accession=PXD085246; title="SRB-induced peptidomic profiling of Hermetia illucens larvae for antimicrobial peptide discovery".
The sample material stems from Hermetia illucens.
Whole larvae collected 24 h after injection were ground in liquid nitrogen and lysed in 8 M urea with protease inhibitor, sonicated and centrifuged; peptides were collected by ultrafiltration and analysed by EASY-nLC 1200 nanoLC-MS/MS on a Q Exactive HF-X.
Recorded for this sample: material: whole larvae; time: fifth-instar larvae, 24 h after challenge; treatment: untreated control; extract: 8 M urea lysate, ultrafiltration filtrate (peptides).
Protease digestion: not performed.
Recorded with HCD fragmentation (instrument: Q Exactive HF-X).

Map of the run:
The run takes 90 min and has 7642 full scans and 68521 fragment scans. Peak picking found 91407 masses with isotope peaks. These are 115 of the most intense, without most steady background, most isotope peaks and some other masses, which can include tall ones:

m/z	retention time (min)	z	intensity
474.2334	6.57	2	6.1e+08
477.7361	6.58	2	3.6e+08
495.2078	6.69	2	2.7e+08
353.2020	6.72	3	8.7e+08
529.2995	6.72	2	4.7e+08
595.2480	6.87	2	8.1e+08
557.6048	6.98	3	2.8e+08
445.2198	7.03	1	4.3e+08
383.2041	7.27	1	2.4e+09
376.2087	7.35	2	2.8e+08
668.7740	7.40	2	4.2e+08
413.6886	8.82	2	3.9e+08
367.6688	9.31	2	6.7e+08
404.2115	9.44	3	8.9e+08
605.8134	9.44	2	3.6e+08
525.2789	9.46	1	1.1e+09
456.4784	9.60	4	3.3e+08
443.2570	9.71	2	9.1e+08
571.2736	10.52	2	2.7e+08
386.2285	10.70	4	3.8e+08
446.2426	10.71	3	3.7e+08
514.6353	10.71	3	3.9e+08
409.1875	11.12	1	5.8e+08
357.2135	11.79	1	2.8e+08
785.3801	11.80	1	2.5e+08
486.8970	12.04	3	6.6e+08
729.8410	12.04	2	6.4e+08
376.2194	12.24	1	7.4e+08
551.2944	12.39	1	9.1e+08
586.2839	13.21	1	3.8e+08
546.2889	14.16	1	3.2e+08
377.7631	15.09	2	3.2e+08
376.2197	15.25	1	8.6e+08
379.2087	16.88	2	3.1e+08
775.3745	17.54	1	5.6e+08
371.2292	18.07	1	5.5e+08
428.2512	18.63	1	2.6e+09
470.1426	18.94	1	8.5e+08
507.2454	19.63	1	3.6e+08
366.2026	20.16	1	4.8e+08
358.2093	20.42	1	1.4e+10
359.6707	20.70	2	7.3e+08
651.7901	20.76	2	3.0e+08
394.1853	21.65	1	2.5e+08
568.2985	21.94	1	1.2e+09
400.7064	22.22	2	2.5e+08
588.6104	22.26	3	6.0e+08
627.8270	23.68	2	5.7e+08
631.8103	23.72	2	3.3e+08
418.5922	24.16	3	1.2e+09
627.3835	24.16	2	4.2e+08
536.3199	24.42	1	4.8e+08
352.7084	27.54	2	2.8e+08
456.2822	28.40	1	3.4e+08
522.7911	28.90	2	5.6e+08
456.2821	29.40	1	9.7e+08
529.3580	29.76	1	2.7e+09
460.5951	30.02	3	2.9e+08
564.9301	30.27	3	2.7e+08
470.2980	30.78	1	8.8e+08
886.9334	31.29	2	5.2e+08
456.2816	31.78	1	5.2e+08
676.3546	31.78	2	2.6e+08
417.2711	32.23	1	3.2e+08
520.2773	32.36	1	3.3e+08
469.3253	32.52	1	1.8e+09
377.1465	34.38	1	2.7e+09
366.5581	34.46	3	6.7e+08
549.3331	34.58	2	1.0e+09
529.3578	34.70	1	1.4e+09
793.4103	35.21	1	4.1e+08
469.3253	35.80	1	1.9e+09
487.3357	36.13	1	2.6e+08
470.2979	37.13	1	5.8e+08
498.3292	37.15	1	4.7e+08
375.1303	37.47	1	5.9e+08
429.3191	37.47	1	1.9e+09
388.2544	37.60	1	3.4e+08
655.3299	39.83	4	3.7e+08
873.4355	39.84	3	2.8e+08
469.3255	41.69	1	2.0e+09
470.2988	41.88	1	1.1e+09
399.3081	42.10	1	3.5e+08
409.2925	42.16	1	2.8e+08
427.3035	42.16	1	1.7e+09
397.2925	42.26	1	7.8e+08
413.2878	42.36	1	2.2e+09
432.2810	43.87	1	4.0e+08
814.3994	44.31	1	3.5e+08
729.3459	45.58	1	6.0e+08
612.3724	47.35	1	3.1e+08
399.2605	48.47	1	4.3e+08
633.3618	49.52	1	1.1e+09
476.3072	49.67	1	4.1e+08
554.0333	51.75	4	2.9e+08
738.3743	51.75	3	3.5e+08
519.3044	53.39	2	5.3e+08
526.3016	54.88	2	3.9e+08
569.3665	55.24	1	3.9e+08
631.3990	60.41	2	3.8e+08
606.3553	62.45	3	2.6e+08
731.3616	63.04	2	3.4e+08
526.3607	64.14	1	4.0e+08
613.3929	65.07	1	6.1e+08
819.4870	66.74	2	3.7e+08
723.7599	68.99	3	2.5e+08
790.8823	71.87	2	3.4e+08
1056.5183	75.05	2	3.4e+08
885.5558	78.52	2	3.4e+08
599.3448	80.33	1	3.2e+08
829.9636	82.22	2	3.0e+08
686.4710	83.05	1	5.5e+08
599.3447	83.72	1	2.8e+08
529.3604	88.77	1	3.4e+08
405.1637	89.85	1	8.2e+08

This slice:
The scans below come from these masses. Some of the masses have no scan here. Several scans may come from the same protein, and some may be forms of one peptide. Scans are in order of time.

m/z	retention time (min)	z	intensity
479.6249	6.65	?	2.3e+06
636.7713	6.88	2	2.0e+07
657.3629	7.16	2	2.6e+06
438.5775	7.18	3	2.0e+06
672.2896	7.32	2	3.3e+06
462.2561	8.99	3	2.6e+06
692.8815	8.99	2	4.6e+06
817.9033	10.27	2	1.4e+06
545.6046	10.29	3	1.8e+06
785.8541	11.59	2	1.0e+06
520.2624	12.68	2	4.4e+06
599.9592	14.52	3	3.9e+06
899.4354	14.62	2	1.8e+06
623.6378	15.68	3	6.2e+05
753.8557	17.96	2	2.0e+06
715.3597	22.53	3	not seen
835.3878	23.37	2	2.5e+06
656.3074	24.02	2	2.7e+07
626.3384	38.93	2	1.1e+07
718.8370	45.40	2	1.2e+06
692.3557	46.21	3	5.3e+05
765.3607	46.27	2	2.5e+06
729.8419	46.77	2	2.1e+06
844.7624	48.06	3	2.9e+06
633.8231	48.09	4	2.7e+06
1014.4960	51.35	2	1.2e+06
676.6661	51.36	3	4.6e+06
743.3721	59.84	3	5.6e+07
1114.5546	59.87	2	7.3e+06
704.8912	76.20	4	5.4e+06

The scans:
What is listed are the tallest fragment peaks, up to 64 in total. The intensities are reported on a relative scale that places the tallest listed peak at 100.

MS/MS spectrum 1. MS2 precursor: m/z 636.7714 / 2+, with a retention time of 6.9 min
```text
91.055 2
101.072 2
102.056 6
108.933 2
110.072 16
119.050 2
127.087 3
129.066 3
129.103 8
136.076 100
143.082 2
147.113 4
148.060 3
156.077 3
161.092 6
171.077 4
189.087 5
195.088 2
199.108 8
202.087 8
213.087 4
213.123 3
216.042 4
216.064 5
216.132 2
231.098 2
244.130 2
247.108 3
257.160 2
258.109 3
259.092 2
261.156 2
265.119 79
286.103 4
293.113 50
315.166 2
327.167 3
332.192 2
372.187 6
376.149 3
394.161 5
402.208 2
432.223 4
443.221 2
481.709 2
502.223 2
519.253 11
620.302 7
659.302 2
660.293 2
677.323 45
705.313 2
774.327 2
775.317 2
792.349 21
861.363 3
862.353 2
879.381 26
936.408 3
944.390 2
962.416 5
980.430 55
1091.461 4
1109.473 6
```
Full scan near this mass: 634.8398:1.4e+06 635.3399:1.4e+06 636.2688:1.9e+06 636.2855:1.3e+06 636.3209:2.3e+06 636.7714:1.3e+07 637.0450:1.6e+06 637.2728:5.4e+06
What it could be:
- YETSDGTSRQE, probability 99%
Protein: Uncharacterized protein (HERILL_LOCUS6162, A0A7R8ULQ9)
Peak annotations: 148.060 y1 | 432.223 y3 | 519.253 y4 | 620.302 y5 | 677.323 y6 | 792.349 y7 | 879.381 y8 | 980.430 y9 | 1109.473 y10 | 293.113 b2 | 394.161 b3 | 258.109 y2-H2O | 259.092 y2-NH3 | 502.223 y4-NH3 | 660.293 y6-NH3 | 775.317 y7-NH3 | 861.363 y8-H2O | 862.353 y8-NH3 | 962.416 y9-H2O | 481.709 y9-H2O++ | 1091.461 y10-H2O | 376.149 b3-H2O | 265.119 a2 | 161.092 int TS-CO | 171.077 int TS-H2O | 189.087 int TS | 213.087 int ET-H2O | 231.098 int ET | 402.208 int GTSR | 101.072 immonium Q | 102.056 immonium E | 136.076 immonium Y

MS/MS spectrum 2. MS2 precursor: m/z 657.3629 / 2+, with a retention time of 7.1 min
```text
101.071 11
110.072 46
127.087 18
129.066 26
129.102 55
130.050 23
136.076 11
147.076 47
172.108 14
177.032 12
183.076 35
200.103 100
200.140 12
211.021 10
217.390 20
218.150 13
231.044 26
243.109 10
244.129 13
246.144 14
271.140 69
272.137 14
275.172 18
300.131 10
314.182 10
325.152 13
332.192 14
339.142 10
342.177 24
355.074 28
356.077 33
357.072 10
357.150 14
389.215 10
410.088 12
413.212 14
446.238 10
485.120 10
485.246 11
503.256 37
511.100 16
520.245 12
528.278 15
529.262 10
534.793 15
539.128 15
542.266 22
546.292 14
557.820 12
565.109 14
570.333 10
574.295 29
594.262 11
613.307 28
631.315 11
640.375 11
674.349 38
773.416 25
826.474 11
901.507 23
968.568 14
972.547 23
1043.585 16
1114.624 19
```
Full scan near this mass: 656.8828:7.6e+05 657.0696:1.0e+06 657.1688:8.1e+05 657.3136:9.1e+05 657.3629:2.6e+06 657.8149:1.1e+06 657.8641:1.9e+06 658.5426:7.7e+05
What it could be:
- AQAAAKVGAKGDVQ, probability 99%
Protein: Cytochrome b-c1 complex subunit 2, mitochondrial (HERILL_LOCUS4896, A0A7R8UJR1)
Peak annotations: 147.076 y1 | 246.144 y2 | 546.292 y5 | 674.349 y7 | 773.416 y8 | 901.507 y9 | 972.547 y10 | 1043.585 y11 | 1114.624 y12 | 557.820 y12++ | 200.103 b2 | 271.140 b3 | 342.177 b4 | 413.212 b5 | 640.375 b7 | 534.793 b12++ | 129.066 y1-H2O | 130.050 y1-NH3 | 528.278 y5-H2O | 529.262 y5-NH3 | 183.076 b2-NH3 | 325.152 b4-NH3 | 172.108 a2 | 314.182 a4 | 200.140 int AK | 101.071 immonium Q

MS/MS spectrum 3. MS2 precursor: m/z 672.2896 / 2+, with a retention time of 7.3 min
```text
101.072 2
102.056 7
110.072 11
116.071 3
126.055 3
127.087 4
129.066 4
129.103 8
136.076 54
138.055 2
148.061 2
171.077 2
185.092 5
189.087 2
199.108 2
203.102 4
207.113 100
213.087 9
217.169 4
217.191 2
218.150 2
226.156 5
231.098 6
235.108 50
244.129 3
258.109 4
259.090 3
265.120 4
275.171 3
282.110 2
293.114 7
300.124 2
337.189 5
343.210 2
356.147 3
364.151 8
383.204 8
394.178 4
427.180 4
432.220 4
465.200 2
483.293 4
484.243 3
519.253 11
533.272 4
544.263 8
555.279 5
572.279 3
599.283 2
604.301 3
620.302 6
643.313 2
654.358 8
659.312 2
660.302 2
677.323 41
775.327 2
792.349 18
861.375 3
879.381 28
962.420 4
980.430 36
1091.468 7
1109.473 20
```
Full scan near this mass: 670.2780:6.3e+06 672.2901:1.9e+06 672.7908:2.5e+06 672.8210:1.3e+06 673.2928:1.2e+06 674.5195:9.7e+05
Compared with scan 1, the neutral mass is about 71.04 Da heavier. Shared peaks include scan 1's y3, y4, y5, y6, y7, y8, y9 and y10. Moved by the same mass: that scan's b2 to 364.151 (b3 here), b3 to 465.200 (b4 here).
What it could be:
- AYETSDGTSRQE, probability 99%
Protein: Uncharacterized protein (HERILL_LOCUS6162, A0A7R8ULQ9)
Peak annotations: 148.061 y1 | 432.220 y3 | 519.253 y4 | 620.302 y5 | 677.323 y6 | 792.349 y7 | 879.381 y8 | 980.430 y9 | 1109.473 y10 | 235.108 b2 | 364.151 b3 | 465.200 b4 | 258.109 y2-H2O | 259.090 y2-NH3 | 659.312 y6-H2O | 660.302 y6-NH3 | 775.327 y7-NH3 | 861.375 y8-H2O | 962.420 y9-H2O | 1091.468 y10-H2O | 207.113 a2 | 171.077 int TS-H2O | 189.087 int TS | 203.102 int ET-CO | 213.087 int ET-H2O | 231.098 int ET | 265.120 int YE-CO | 293.114 int YE | 101.072 immonium Q | 102.056 immonium E | 136.076 immonium Y

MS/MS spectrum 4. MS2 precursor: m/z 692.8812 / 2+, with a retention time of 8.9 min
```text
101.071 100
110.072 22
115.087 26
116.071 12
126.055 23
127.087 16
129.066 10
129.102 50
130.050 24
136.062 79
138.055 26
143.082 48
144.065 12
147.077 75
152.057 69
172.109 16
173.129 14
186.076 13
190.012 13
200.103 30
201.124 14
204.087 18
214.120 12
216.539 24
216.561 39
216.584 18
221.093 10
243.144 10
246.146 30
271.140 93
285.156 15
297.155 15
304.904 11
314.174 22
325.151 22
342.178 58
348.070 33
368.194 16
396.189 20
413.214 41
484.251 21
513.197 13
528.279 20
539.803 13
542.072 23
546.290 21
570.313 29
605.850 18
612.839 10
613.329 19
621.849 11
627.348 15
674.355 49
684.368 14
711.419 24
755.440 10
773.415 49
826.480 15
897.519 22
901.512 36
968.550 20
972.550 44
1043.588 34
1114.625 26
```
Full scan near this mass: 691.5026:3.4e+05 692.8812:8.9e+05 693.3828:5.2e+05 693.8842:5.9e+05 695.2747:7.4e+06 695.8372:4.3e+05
Relative to scan 2, this peptide measures about 71.04 Da heavier. The peaks in common include that scan's y2, y5, y7, y8, y9, y10, y11 and y12. Moved by the same mass: that scan's b2 to 271.140 (b3 here), b3 to 342.178 (b4 here), b4 to 413.214 (b5 here), b5 to 484.251 (b6 here), b7 to 711.419 (b8 here).
What it could be:
- AAQAAAKVGAKGDVQ, probability 99%
Protein: Cytochrome b-c1 complex subunit 2, mitochondrial (HERILL_LOCUS4896, A0A7R8UJR1)
Peak annotations: 147.077 y1 | 246.146 y2 | 546.290 y5 | 674.355 y7 | 773.415 y8 | 901.512 y9 | 972.550 y10 | 1043.588 y11 | 1114.625 y12 | 621.849 y13++ | 143.082 b2 | 271.140 b3 | 342.178 b4 | 413.214 b5 | 484.251 b6 | 711.419 b8 | 570.313 b13++ | 129.066 y1-H2O | 130.050 y1-NH3 | 528.279 y5-H2O | 612.839 y13-H2O++ | 613.329 y13-NH3++ | 325.151 b4-NH3 | 396.189 b5-NH3 | 115.087 a2 | 243.144 a3 | 684.368 p-NH3++ | 172.109 int AQ-CO | 200.103 int AQ | 214.120 int AAA | 101.071 immonium Q

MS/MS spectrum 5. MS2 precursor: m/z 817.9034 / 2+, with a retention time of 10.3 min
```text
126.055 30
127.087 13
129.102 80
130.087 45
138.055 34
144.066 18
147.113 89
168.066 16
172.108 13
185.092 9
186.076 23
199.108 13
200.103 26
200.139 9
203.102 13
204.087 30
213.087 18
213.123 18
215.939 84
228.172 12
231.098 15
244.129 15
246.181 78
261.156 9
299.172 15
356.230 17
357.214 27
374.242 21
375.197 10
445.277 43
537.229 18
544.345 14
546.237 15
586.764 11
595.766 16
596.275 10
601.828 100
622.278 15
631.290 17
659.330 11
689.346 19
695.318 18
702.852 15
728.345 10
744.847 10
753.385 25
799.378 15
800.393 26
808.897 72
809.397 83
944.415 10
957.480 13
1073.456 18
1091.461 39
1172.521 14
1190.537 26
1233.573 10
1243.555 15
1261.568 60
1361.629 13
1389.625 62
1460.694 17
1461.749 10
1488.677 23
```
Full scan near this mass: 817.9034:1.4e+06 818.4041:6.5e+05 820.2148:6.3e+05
What it could be:
- ETSDGTSRQEVAQVK, probability 99%
Protein: Uncharacterized protein (HERILL_LOCUS6162, A0A7R8ULQ9)
Peak annotations: 147.113 y1 | 246.181 y2 | 374.242 y3 | 445.277 y4 | 544.345 y5 | 601.828 y11++ | 659.330 y12++ | 702.852 y13++ | 753.385 y14++ | 231.098 b2 | 1091.461 b10 | 546.237 b10++ | 1190.537 b11 | 595.766 b11++ | 1261.568 b12 | 631.290 b12++ | 1389.625 b13 | 695.318 b13++ | 1488.677 b14 | 744.847 b14++ | 129.102 y1-H2O | 130.087 y1-NH3 | 228.172 y2-H2O | 356.230 y3-H2O | 357.214 y3-NH3 | 213.087 b2-H2O | 944.415 b9-H2O | 1073.456 b10-H2O | 537.229 b10-H2O++ | 1172.521 b11-H2O | 586.764 b11-H2O++ | 1243.555 b12-H2O | 622.278 b12-H2O++ | 203.102 a2 | 1233.573 a12 | 1361.629 a13 | 1460.694 a14 | 808.897 p-H2O++ | 809.397 p-NH3++ | 172.108 int AQ-CO | 200.103 int AQ | 299.172 int VAQ

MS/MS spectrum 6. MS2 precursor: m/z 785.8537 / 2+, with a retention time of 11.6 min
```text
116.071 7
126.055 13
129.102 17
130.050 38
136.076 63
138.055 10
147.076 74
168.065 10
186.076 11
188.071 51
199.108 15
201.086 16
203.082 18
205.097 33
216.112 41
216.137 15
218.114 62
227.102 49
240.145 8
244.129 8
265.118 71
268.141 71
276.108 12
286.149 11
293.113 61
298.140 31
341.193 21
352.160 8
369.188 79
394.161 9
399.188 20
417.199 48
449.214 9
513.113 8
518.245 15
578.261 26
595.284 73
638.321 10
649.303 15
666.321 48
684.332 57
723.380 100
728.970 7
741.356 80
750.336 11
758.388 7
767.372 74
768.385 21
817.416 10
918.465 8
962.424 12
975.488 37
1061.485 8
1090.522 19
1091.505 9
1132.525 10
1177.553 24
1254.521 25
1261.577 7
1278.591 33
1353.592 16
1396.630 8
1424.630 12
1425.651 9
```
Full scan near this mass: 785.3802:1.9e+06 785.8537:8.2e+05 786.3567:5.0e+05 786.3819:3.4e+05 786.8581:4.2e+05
Compared with scan 1, the neutral mass is about 298.16 Da heavier. Recurring here: scan 1's b2 and b3. Shifted by that mass: scan 1's y4 to 817.416 (y7 here), y5 to 918.465 (y8 here), y6 to 975.488 (y9 here), y7 to 1090.522 (y10 here), y8 to 1177.553 (y11 here).
What it could be:
- YETSDGTSRQEVAQ, probability 99%
Protein: Uncharacterized protein (HERILL_LOCUS6162, A0A7R8ULQ9)
Peak annotations: 147.076 y1 | 218.114 y2 | 817.416 y7 | 918.465 y8 | 975.488 y9 | 1090.522 y10 | 1177.553 y11 | 1278.591 y12 | 293.113 b2 | 394.161 b3 | 1254.521 b11 | 1353.592 b12 | 1424.630 b13 | 130.050 y1-NH3 | 201.086 y2-NH3 | 1261.577 y12-NH3 | 265.118 a2 | 1396.630 a13 | 136.076 immonium Y

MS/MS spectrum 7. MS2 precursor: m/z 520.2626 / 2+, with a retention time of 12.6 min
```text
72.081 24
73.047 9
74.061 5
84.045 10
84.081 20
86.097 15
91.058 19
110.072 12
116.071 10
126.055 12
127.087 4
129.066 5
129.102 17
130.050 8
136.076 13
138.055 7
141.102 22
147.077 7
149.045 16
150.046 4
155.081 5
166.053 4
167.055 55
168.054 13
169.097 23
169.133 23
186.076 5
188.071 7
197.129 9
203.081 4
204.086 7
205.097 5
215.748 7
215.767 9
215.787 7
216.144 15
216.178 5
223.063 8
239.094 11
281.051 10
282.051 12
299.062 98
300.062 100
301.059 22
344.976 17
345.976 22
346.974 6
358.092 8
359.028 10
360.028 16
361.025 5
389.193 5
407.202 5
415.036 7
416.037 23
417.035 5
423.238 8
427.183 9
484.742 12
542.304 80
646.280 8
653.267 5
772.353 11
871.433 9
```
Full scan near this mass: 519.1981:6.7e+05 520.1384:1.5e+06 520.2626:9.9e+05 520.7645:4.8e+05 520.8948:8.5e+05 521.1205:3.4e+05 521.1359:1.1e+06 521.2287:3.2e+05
What it could be:
- APVDDPRAAQ, probability 90%
Protein: Uncharacterized protein (HERILL_LOCUS6162, A0A7R8ULQ9)
Peak annotations: 147.077 y1 | 542.304 y5 | 772.353 y7 | 871.433 y8 | 484.742 y9++ | 169.097 b2 | 129.066 y1-H2O | 130.050 y1-NH3 | 141.102 a2 | 427.183 int PVDD | 72.081 immonium V | 84.045 immonium Q-NH3

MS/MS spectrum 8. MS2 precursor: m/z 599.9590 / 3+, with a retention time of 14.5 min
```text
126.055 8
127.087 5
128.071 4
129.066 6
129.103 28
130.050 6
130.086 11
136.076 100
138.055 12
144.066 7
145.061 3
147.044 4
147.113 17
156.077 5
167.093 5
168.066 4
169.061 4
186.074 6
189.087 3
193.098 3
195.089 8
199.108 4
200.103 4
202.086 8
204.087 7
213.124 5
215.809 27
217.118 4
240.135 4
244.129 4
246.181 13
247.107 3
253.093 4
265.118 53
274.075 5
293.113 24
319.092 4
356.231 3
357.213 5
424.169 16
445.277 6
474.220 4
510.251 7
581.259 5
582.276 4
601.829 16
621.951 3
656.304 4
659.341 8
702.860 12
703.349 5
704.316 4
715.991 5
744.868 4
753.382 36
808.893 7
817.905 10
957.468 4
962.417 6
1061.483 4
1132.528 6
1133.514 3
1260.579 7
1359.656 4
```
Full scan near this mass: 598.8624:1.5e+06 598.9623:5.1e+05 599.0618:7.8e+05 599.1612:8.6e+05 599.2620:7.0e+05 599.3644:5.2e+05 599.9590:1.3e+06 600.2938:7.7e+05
Compared with scan 5, the neutral mass is about 163.06 Da heavier. Shared peaks include scan 5's y1, y2, y4, y11++, y12++, y13++ and y14++.
What it could be:
- YETSDGTSRQEVAQVK, probability 99%
Protein: Uncharacterized protein (HERILL_LOCUS6162, A0A7R8ULQ9)
Peak annotations: 147.113 y1 | 246.181 y2 | 445.277 y4 | 601.829 y11++ | 659.341 y12++ | 702.860 y13++ | 753.382 y14++ | 817.905 y15++ | 293.113 b2 | 129.103 y1-H2O | 130.086 y1-NH3 | 356.231 y3-H2O | 357.213 y3-NH3 | 744.868 y14-NH3++ | 808.893 y15-H2O++ | 265.118 a2 | 189.087 int TS | 200.103 int AQ | 136.076 immonium Y

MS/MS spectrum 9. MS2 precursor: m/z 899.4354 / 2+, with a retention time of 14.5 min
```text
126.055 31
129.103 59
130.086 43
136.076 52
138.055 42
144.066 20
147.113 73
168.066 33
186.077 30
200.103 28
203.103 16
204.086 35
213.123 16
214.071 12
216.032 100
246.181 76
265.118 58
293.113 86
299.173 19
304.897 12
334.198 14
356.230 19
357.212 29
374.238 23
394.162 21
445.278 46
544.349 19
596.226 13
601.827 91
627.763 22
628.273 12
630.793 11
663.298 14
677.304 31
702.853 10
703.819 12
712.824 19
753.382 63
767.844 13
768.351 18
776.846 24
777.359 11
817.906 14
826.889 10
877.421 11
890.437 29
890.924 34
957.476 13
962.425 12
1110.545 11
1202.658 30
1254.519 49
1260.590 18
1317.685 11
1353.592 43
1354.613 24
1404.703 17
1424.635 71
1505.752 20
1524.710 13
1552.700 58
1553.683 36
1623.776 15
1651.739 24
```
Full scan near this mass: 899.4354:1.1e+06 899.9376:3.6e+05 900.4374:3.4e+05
Same neutral mass as scan 8, in a different charge state and at about the same time. Recurring here: that scan's b2, y1, y2, y4, y11++, y13++, y14++ and y15++.
What it could be:
- YETSDGTSRQEVAQVK, probability 99%
Protein: Uncharacterized protein (HERILL_LOCUS6162, A0A7R8ULQ9)
Peak annotations: 147.113 y1 | 246.181 y2 | 374.238 y3 | 445.278 y4 | 544.349 y5 | 1202.658 y11 | 601.827 y11++ | 1317.685 y12 | 1404.703 y13 | 702.853 y13++ | 1505.752 y14 | 753.382 y14++ | 817.906 y15++ | 293.113 b2 | 394.162 b3 | 596.226 b5 | 1254.519 b11 | 627.763 b11++ | 1353.592 b12 | 677.304 b12++ | 1424.635 b13 | 712.824 b13++ | 1552.700 b14 | 776.846 b14++ | 1651.739 b15 | 129.103 y1-H2O | 130.086 y1-NH3 | 356.230 y3-H2O | 357.212 y3-NH3 | 703.819 b13-H2O++ | 767.844 b14-H2O++ | 265.118 a2 | 890.437 p-H2O++ | 890.924 p-NH3++ | 200.103 int AQ | 299.173 int VAQ | 136.076 immonium Y | 768.351 b14-H2O++ 13C

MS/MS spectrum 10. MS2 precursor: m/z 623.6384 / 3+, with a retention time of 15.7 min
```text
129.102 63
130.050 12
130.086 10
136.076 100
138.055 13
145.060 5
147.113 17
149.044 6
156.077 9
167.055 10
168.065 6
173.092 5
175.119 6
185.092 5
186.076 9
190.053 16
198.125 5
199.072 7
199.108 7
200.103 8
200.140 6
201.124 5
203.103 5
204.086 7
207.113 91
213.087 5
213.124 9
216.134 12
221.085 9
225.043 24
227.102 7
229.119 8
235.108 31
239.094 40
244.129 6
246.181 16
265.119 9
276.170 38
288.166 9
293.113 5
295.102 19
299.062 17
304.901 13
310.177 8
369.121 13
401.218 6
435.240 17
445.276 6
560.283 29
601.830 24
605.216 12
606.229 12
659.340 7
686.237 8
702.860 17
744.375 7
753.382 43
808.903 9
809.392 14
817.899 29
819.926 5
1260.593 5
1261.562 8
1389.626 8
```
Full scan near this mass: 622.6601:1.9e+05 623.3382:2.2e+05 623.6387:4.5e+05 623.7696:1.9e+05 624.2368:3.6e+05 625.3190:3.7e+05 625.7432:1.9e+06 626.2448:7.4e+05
Relative to scan 9, this peptide measures about 71.04 Da heavier. The peaks in common include that scan's y1, y2, y4, y11++, y13++, y14++ and y15++.
What it could be:
- AYETSDGTSRQEVAQVK, probability 99%
Protein: Uncharacterized protein (HERILL_LOCUS6162, A0A7R8ULQ9)
Peak annotations: 147.113 y1 | 246.181 y2 | 445.276 y4 | 601.830 y11++ | 659.340 y12++ | 702.860 y13++ | 753.382 y14++ | 817.899 y15++ | 235.108 b2 | 129.102 y1-H2O | 130.086 y1-NH3 | 744.375 y14-H2O++ | 808.903 y15-H2O++ | 809.392 y15-NH3++ | 207.113 a2 | 200.103 int AQ | 201.124 int EV-CO | 229.119 int EV | 265.119 int YE-CO | 293.113 int YE | 136.076 immonium Y

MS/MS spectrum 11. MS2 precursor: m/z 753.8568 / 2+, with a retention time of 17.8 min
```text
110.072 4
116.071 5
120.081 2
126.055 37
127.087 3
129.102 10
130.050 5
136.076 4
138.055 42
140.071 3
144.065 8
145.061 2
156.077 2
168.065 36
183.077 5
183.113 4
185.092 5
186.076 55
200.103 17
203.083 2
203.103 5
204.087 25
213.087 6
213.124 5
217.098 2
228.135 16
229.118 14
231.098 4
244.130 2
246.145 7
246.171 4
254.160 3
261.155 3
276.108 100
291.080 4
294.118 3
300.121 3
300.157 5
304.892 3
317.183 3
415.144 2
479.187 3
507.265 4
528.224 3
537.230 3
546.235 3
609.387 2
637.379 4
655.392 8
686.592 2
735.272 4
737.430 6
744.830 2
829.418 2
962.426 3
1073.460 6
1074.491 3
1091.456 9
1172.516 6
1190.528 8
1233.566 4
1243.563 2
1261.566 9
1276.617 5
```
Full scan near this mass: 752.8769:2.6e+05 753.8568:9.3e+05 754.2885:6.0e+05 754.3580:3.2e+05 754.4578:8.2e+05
Against scan 5, this peptide measures about 128.09 Da lighter. Recurring here: that scan's b2, b10, b10++, b11 and b12. Shifted by that mass: that scan's y3 to 246.145 (y2 here), y4 to 317.183 (y3 here).
What it could be:
- ETSDGTSRQEVAQV, probability 90%
Protein: Uncharacterized protein (HERILL_LOCUS6162, A0A7R8ULQ9)
Peak annotations: 246.145 y2 | 317.183 y3 | 1276.617 y12 | 231.098 b2 | 962.426 b9 | 1091.456 b10 | 546.235 b10++ | 1190.528 b11 | 1261.566 b12 | 228.135 y2-H2O | 229.118 y2-NH3 | 300.157 y3-NH3 | 213.087 b2-H2O | 300.121 b3-H2O | 415.144 b4-H2O | 1073.460 b10-H2O | 537.230 b10-H2O++ | 1172.516 b11-H2O | 1243.563 b12-H2O | 203.103 a2 | 1233.566 a12

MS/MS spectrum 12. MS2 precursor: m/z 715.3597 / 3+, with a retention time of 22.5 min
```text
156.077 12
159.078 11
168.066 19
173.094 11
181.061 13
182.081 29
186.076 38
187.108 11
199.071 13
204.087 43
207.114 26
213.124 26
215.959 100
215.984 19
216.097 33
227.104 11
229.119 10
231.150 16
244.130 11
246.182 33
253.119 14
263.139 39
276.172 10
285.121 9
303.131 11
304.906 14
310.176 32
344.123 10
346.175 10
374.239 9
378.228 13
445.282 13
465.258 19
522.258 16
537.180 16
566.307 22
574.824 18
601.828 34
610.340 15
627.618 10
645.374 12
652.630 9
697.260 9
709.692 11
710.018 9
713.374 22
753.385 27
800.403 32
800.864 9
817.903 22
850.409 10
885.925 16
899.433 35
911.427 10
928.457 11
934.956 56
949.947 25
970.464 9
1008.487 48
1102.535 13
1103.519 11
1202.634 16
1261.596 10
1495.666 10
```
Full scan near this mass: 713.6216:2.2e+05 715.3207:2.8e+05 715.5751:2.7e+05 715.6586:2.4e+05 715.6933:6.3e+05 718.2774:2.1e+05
Relative to scan 10, the neutral mass is about 275.16 Da heavier. Recurring here: scan 10's y2, y4, y11++, y14++ and y15++.
What it could be:
- KFAYETSDGTSRQEVAQVK, probability 99%
Protein: Uncharacterized protein (HERILL_LOCUS6162, A0A7R8ULQ9)
Peak annotations: 246.182 y2 | 374.239 y3 | 445.282 y4 | 1202.634 y11 | 601.828 y11++ | 753.385 y14++ | 817.903 y15++ | 899.433 y16++ | 934.956 y17++ | 1008.487 y18++ | 276.172 b2 | 800.864 b14++ | 850.409 b15++ | 885.925 b16++ | 949.947 b17++ | 709.692 p-NH3+++

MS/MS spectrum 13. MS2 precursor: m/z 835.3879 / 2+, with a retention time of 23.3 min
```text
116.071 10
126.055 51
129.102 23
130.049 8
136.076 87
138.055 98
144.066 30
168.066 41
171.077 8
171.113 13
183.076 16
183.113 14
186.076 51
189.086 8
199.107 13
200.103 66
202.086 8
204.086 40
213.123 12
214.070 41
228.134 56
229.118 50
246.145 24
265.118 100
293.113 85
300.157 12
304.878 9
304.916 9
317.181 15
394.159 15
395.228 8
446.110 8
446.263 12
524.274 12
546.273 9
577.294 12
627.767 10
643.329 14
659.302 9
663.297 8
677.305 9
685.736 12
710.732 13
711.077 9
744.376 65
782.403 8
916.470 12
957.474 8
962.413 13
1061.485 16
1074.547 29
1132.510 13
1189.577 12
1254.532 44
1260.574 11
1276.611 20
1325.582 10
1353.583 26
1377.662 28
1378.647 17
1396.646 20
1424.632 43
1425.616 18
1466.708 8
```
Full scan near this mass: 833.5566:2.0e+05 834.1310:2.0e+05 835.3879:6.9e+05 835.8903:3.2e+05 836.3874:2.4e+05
Relative to scan 6, this peptide measures about 99.07 Da heavier. Recurring here: scan 6's b2, b3, b11, b12 and b13. Shifted by that mass: scan 6's y1 to 246.145 (y2 here), y2 to 317.181 (y3 here), y7 to 916.470 (y8 here), y9 to 1074.547 (y10 here), y10 to 1189.577 (y11 here).
What it could be:
- YETSDGTSRQEVAQV, probability 99%
Protein: Uncharacterized protein (HERILL_LOCUS6162, A0A7R8ULQ9)
Peak annotations: 246.145 y2 | 317.181 y3 | 916.470 y8 | 1074.547 y10 | 1189.577 y11 | 1276.611 y12 | 1377.662 y13 | 293.113 b2 | 394.159 b3 | 1254.532 b11 | 627.767 b11++ | 1353.583 b12 | 677.305 b12++ | 1424.632 b13 | 228.134 y2-H2O | 229.118 y2-NH3 | 300.157 y3-NH3 | 265.118 a2 | 136.076 immonium Y

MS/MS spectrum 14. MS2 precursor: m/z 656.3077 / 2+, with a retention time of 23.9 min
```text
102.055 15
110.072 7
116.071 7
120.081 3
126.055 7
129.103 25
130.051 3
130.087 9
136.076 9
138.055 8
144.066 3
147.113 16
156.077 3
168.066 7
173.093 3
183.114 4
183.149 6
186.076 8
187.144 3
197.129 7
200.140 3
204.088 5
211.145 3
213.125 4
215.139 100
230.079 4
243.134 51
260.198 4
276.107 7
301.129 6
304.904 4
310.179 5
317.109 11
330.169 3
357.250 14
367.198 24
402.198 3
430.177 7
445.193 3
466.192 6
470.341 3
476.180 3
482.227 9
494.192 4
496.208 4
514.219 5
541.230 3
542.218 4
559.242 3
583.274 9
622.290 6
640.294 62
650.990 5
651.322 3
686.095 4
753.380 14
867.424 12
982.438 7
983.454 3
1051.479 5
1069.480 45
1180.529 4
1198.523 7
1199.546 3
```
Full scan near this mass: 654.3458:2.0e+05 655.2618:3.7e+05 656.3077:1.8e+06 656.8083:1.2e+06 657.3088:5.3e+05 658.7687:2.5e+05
What it could be:
- LESDNIGTDGYK, probability 99%
Protein: Uncharacterized protein (HERILL_LOCUS6162, A0A7R8ULQ9)
Peak annotations: 147.113 y1 | 310.179 y2 | 367.198 y3 | 482.227 y4 | 583.274 y5 | 640.294 y6 | 753.380 y7 | 867.424 y8 | 982.438 y9 | 1069.480 y10 | 1198.523 y11 | 243.134 b2 | 330.169 b3 | 445.193 b4 | 559.242 b5 | 129.103 y1-H2O | 130.087 y1-NH3 | 622.290 y6-H2O | 1051.479 y10-H2O | 541.230 b5-H2O | 215.139 a2 | 230.079 int DN | 317.109 int SDN | 102.055 immonium E | 136.076 immonium Y

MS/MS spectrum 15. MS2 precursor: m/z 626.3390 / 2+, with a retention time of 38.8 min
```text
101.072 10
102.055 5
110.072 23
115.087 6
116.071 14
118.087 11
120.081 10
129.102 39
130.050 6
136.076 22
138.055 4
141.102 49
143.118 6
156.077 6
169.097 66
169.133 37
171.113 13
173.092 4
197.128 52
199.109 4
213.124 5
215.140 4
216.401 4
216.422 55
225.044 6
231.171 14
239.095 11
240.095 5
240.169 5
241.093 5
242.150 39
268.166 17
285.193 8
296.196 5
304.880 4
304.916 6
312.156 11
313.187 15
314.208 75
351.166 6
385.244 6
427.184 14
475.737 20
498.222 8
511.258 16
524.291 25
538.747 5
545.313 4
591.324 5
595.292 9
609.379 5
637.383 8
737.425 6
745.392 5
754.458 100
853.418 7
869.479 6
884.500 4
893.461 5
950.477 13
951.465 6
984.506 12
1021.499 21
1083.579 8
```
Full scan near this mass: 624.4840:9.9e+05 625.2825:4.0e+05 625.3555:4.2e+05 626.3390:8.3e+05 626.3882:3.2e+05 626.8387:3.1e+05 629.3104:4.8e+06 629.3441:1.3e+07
Relative to scan 7, this peptide measures about 212.15 Da heavier. The peaks in common include scan 7's b2. Shifted by that mass: that scan's y5 to 754.458 (y7 here), y7 to 984.506 (y9 here), y8 to 1083.579 (y10 here).
What it could be:
- APVDDPRAAQIV, probability 98%
Protein: Uncharacterized protein (HERILL_LOCUS6162, A0A7R8ULQ9)
Peak annotations: 118.087 y1 | 231.171 y2 | 754.458 y7 | 869.479 y8 | 984.506 y9 | 1083.579 y10 | 169.097 b2 | 268.166 b3 | 498.222 b5 | 1021.499 b10 | 511.258 b10++ | 737.425 y7-NH3 | 141.102 a2 | 240.169 a3 | 312.156 int PVD | 313.187 int AQI | 427.184 int PVDD | 524.291 int PRAAQ | 637.383 int PRAAQI | 101.072 immonium Q

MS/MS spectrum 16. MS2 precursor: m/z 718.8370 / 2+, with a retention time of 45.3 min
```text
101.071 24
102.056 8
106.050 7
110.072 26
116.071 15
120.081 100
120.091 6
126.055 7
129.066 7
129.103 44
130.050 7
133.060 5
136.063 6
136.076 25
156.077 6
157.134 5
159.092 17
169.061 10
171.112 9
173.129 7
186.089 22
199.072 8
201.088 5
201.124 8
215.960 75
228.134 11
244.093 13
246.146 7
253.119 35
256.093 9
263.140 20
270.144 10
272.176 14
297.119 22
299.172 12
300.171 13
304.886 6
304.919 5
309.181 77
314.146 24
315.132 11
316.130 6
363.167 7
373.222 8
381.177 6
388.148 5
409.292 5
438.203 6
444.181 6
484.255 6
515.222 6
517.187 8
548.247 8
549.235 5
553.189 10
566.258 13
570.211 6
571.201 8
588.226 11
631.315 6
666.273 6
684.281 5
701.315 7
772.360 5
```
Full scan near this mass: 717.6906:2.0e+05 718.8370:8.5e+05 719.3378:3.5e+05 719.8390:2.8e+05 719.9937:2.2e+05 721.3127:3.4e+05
What it could be:
- GSENEAIAVQGQFS, probability 99%
Protein: Uncharacterized protein (HERILL_LOCUS6162, A0A7R8ULQ9)
Peak annotations: 106.050 y1 | 253.119 y2 | 381.177 y3 | 438.203 y4 | 566.258 y5 | 388.148 b4 | 517.187 b5 | 588.226 b6 | 701.315 b7 | 772.360 b8 | 363.167 y3-H2O | 548.247 y5-H2O | 549.235 y5-NH3 | 256.093 b3-H2O | 570.211 b6-H2O | 571.201 b6-NH3 | 684.281 b7-NH3 | 297.119 int NEA-H2O | 299.172 int AVQ | 314.146 int QGQ | 315.132 int NEA | 101.071 immonium Q | 102.056 immonium E | 120.081 immonium F

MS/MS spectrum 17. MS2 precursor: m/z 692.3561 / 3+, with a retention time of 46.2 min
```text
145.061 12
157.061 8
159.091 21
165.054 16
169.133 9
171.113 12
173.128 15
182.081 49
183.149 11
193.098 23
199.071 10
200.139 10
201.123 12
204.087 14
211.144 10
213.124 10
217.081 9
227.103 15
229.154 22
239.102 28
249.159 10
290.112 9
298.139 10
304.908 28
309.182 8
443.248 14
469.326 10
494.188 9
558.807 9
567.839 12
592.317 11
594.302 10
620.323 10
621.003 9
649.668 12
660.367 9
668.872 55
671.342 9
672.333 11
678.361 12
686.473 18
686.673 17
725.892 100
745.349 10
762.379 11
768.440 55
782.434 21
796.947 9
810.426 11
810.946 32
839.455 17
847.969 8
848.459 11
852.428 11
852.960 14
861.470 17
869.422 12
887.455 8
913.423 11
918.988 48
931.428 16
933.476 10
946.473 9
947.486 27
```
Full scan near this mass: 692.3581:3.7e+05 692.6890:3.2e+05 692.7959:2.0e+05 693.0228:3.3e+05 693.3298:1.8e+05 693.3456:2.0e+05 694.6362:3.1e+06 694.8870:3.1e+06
What it could be:
- PRAAQIVRLESDNIGTDGY, probability 90%
Protein: Uncharacterized protein (HERILL_LOCUS6162, A0A7R8ULQ9)
Peak annotations: 182.081 y1 | 239.102 y2 | 567.839 b10++ | 668.872 b12++ | 725.892 b13++ | 782.434 b14++ | 810.946 b15++ | 861.470 b16++ | 918.988 b17++ | 947.486 b18++ | 494.188 y5-H2O | 852.960 b16-NH3++ | 686.673 p-NH3+++ | 171.113 int IG | 199.071 int ES-H2O | 217.081 int ES

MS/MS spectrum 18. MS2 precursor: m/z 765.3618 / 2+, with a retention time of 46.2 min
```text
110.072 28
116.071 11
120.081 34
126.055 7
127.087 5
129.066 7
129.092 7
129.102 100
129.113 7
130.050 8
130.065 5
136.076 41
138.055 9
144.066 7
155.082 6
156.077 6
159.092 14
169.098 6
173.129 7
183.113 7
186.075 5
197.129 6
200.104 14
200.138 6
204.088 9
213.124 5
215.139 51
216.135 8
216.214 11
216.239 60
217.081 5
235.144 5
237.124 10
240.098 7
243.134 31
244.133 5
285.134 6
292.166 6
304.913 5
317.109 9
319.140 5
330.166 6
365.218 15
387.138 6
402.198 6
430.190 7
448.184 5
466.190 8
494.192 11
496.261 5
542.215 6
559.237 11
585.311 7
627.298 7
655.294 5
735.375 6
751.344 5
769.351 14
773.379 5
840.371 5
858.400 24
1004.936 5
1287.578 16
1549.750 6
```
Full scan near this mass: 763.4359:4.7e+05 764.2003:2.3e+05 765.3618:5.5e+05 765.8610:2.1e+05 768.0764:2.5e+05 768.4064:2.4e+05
Relative to scan 14, the neutral mass is about 218.11 Da heavier. Shared peaks include that scan's b2, b3 and b5. Moved by the same mass: scan 14's y1 to 365.218 (y3 here), y6 to 858.400 (y8 here), y10 to 1287.578 (y12 here).
What it could be:
- LESDNIGTDGYKFA, probability 99%
Protein: Uncharacterized protein (HERILL_LOCUS6162, A0A7R8ULQ9)
Peak annotations: 237.124 y2 | 365.218 y3 | 858.400 y8 | 1287.578 y12 | 243.134 b2 | 330.166 b3 | 559.237 b5 | 542.215 b5-NH3 | 655.294 b6-NH3 | 215.139 a2 | 317.109 int SDN | 430.190 int SDNI | 120.081 immonium F | 136.076 immonium Y

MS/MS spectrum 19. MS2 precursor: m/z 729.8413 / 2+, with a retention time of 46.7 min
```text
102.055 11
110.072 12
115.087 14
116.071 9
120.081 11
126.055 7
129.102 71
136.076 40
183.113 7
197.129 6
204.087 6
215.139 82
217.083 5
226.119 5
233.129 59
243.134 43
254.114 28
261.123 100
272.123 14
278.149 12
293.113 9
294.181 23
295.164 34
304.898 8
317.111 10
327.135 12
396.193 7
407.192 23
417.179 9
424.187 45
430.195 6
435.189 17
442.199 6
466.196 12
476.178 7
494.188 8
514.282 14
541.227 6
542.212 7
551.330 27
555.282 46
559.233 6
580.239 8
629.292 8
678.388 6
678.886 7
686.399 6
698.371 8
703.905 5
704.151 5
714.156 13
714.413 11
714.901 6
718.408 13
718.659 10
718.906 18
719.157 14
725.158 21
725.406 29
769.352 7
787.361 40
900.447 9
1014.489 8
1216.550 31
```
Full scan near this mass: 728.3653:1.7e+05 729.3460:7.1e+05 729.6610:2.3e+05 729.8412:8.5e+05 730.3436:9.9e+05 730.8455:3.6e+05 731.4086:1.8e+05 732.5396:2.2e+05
Compared with scan 18, this peptide measures about 71.04 Da lighter. Recurring here: scan 18's b2 and b5. Shifted by that mass: that scan's y3 to 294.181 (y2 here), y8 to 787.361 (y7 here), y12 to 1216.550 (y11 here).
What it could be:
- LESDNIGTDGYKF, probability 99%
Protein: Uncharacterized protein (HERILL_LOCUS6162, A0A7R8ULQ9)
Peak annotations: 294.181 y2 | 629.292 y5 | 787.361 y7 | 900.447 y8 | 1014.489 y9 | 1216.550 y11 | 243.134 b2 | 559.233 b5 | 769.352 y7-H2O | 541.227 b5-H2O | 542.212 b5-NH3 | 215.139 a2 | 317.111 int SDN | 430.195 int SDNI | 102.055 immonium E | 120.081 immonium F | 136.076 immonium Y

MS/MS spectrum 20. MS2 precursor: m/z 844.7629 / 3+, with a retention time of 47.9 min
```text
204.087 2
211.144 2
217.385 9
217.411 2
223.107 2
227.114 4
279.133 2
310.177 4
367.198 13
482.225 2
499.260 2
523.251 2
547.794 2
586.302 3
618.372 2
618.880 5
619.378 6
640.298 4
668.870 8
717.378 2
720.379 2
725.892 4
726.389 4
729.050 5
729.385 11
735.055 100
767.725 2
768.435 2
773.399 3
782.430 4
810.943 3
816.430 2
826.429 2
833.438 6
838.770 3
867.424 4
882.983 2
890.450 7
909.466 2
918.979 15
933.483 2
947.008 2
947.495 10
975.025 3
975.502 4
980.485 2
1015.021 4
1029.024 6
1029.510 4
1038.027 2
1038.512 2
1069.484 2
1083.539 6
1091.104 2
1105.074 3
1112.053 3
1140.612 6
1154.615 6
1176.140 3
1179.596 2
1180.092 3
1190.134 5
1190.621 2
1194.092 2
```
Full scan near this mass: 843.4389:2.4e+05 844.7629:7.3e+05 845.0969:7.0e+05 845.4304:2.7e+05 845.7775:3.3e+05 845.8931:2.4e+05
Compared with scan 14, this peptide measures about 1220.67 Da heavier. Recurring here: scan 14's y2, y3, y4, y6, y8 and y10.
What it could be:
- VDDPRAAQIVRLESDNIGTDGYK, probability 90%
Protein: Uncharacterized protein (HERILL_LOCUS6162, A0A7R8ULQ9)
Peak annotations: 310.177 y2 | 367.198 y3 | 482.225 y4 | 640.298 y6 | 867.424 y8 | 1069.484 y10 | 735.055 y20+++ | 773.399 y21+++ | 833.438 b15++ | 890.450 b16++ | 947.008 b17++ | 975.502 b18++ | 1083.539 b20++ | 1112.053 b21++ | 838.770 p-H2O+++

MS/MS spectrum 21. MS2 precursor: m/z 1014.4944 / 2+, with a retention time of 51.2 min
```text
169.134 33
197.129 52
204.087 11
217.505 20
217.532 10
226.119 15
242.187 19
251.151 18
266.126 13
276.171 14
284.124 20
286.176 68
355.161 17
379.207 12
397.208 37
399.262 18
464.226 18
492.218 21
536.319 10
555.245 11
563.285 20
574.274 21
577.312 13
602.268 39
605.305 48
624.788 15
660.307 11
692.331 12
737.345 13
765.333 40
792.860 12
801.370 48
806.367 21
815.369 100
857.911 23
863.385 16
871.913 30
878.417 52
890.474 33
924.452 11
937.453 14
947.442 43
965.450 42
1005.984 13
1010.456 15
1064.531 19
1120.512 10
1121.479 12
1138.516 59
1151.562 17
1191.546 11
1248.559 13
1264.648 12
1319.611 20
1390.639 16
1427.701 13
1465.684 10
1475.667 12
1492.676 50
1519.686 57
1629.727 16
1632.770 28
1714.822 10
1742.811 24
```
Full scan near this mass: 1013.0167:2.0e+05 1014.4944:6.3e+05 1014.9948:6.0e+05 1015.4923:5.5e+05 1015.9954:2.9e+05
What it could be:
- KFTADENGFQPEGAHLPVA, probability 99%
Protein: Uncharacterized protein (HERILL_LOCUS6162, A0A7R8ULQ9)
Peak annotations: 286.176 y3 | 399.262 y4 | 536.319 y5 | 890.474 y9 | 276.171 b2 | 563.285 b5 | 692.331 b6 | 806.367 b7 | 863.385 b8 | 1010.456 b9 | 1138.516 b10 | 1492.676 b14 | 1629.727 b15 | 815.369 b15++ | 1742.811 b16 | 871.913 b16++ | 1120.512 b10-H2O | 1121.479 b10-NH3 | 1714.822 a16 | 1005.984 p-NH3++ | 266.126 int GAH | 284.124 int PEG | 355.161 int QPE | 379.207 int GAHL | 492.218 int PEGAH | 605.305 int PEGAHL

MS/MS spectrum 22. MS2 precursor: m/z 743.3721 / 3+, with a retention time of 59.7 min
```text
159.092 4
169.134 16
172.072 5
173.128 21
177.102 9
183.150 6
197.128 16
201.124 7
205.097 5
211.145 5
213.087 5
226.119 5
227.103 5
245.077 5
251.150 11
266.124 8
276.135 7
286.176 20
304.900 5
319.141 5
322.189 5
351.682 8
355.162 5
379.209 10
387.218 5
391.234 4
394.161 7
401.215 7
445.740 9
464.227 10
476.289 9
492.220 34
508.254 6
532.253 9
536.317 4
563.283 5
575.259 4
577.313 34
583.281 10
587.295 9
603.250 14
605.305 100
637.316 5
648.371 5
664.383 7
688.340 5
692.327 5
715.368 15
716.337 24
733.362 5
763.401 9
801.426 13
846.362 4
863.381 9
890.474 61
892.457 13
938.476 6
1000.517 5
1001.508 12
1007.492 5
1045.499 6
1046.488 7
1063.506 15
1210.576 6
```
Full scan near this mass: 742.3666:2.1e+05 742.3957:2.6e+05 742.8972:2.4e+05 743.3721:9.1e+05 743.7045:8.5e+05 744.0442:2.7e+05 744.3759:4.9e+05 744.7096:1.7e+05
Relative to scan 21, this peptide measures about 200.12 Da heavier. The peaks in common include scan 21's y3, y5 and y9. Shifted by that mass: that scan's b2 to 476.289 (b4 here), b5 to 763.401 (b7 here), b8 to 1063.506 (b10 here), b9 to 1210.576 (b11 here).
What it could be:
- SLKFTADENGFQPEGAHLPVA, probability 99%
Protein: Uncharacterized protein (HERILL_LOCUS6162, A0A7R8ULQ9)
Peak annotations: 286.176 y3 | 536.317 y5 | 664.383 y7 | 890.474 y9 | 445.740 y9++ | 733.362 y14++ | 201.124 b2 | 476.289 b4 | 648.371 b6 | 763.401 b7 | 1063.506 b10 | 532.253 b10++ | 1210.576 b11 | 1000.517 y10-H2O | 1001.508 y10-NH3 | 1045.499 b10-H2O | 1046.488 b10-NH3 | 173.128 a2 | 266.124 int GAH | 319.141 int NGF | 322.189 int AHL | 355.162 int QPE | 379.209 int GAHL | 492.220 int PEGAH | 605.305 int PEGAHL

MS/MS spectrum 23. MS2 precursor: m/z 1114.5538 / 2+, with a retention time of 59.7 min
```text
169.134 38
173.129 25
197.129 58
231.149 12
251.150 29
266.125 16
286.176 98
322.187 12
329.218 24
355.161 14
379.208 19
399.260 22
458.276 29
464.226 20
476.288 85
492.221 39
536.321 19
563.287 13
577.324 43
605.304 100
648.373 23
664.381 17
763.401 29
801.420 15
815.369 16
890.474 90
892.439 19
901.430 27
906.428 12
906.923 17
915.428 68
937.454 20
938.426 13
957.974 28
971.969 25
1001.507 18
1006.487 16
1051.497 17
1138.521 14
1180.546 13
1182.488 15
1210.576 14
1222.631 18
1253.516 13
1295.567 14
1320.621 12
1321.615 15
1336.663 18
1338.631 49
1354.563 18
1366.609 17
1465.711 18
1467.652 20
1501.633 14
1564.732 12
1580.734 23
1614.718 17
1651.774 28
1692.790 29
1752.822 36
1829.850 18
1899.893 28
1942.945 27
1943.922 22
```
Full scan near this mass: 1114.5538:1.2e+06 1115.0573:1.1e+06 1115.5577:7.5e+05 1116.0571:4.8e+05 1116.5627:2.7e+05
Same neutral mass as scan 22, in a different charge state and at about the same time. The peaks in common include scan 22's b4, b6, b7, b11, y3, y5, y7 and y9.
What it could be:
- SLKFTADENGFQPEGAHLPVA, probability 99%
Protein: Uncharacterized protein (HERILL_LOCUS6162, A0A7R8ULQ9)
Peak annotations: 286.176 y3 | 399.260 y4 | 536.321 y5 | 664.381 y7 | 890.474 y9 | 1222.631 y12 | 1336.663 y13 | 1465.711 y14 | 1580.734 y15 | 1651.774 y16 | 1752.822 y17 | 1899.893 y18 | 329.218 b3 | 476.288 b4 | 648.373 b6 | 763.401 b7 | 892.439 b8 | 1006.487 b9 | 1210.576 b11 | 1338.631 b12 | 1564.732 b14 | 1692.790 b16 | 1829.850 b17 | 915.428 b17++ | 1942.945 b18 | 971.969 b18++ | 1001.507 y10-NH3 | 458.276 b4-H2O | 1320.621 b12-H2O | 1321.615 b12-NH3 | 906.428 b17-H2O++ | 906.923 b17-NH3++ | 173.129 a2 | 169.134 int PV-CO | 197.129 int PV | 251.150 int HL | 266.125 int GAH | 322.187 int AHL | 355.161 int QPE | 379.208 int GAHL | 492.221 int PEGAH | 605.304 int PEGAHL

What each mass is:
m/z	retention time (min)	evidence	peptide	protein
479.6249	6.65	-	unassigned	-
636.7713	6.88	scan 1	YETSDGTSRQE	Uncharacterized protein (A0A7R8ULQ9)
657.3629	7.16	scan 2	AQAAAKVGAKGDVQ	Cytochrome b-c1 complex subunit 2, mitochondrial (A0A7R8UJR1)
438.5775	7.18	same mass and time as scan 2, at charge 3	AQAAAKVGAKGDVQ	Cytochrome b-c1 complex subunit 2, mitochondrial (A0A7R8UJR1)
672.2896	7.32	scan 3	AYETSDGTSRQE	Uncharacterized protein (A0A7R8ULQ9)
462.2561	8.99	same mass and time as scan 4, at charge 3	AAQAAAKVGAKGDVQ	Cytochrome b-c1 complex subunit 2, mitochondrial (A0A7R8UJR1)
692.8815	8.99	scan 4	AAQAAAKVGAKGDVQ	Cytochrome b-c1 complex subunit 2, mitochondrial (A0A7R8UJR1)
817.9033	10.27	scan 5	ETSDGTSRQEVAQVK	Uncharacterized protein (A0A7R8ULQ9)
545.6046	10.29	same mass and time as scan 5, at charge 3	ETSDGTSRQEVAQVK	Uncharacterized protein (A0A7R8ULQ9)
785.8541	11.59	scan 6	YETSDGTSRQEVAQ	Uncharacterized protein (A0A7R8ULQ9)
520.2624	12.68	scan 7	APVDDPRAAQ	Uncharacterized protein (A0A7R8ULQ9)
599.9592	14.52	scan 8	YETSDGTSRQEVAQVK	Uncharacterized protein (A0A7R8ULQ9)
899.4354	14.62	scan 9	YETSDGTSRQEVAQVK	Uncharacterized protein (A0A7R8ULQ9)
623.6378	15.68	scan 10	AYETSDGTSRQEVAQVK	Uncharacterized protein (A0A7R8ULQ9)
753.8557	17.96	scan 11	ETSDGTSRQEVAQV	Uncharacterized protein (A0A7R8ULQ9)
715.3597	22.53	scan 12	KFAYETSDGTSRQEVAQVK	Uncharacterized protein (A0A7R8ULQ9)
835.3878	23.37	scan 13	YETSDGTSRQEVAQV	Uncharacterized protein (A0A7R8ULQ9)
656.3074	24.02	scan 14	LESDNIGTDGYK	Uncharacterized protein (A0A7R8ULQ9)
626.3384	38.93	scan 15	APVDDPRAAQIV	Uncharacterized protein (A0A7R8ULQ9)
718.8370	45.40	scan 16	GSENEAIAVQGQFS	Uncharacterized protein (A0A7R8ULQ9)
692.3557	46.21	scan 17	PRAAQIVRLESDNIGTDGY	Uncharacterized protein (A0A7R8ULQ9)
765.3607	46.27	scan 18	LESDNIGTDGYKFA	Uncharacterized protein (A0A7R8ULQ9)
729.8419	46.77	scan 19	LESDNIGTDGYKF	Uncharacterized protein (A0A7R8ULQ9)
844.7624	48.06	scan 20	VDDPRAAQIVRLESDNIGTDGYK	Uncharacterized protein (A0A7R8ULQ9)
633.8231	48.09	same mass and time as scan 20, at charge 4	VDDPRAAQIVRLESDNIGTDGYK	Uncharacterized protein (A0A7R8ULQ9)
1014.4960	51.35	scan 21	KFTADENGFQPEGAHLPVA	Uncharacterized protein (A0A7R8ULQ9)
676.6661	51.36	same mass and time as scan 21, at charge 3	KFTADENGFQPEGAHLPVA	Uncharacterized protein (A0A7R8ULQ9)
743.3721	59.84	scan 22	SLKFTADENGFQPEGAHLPVA	Uncharacterized protein (A0A7R8ULQ9)
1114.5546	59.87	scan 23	SLKFTADENGFQPEGAHLPVA	Uncharacterized protein (A0A7R8ULQ9)
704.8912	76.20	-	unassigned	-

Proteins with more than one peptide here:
- Scans 1, 3, 5, 6, 7, 8, 9, 10, 11, 12, 13, 14, 15, 16, 17, 18, 19, 20, 21, 22 and 23: 19 peptides of Uncharacterized protein (HERILL_LOCUS6162, A0A7R8ULQ9). These scans cover residues 17-59, 62-75 and 85-105 of its 105 residues.
- Scans 2 and 4: 2 peptides of Cytochrome b-c1 complex subunit 2, mitochondrial (HERILL_LOCUS4896, A0A7R8UJR1). These scans cover residues 20-34 of its 441 residues.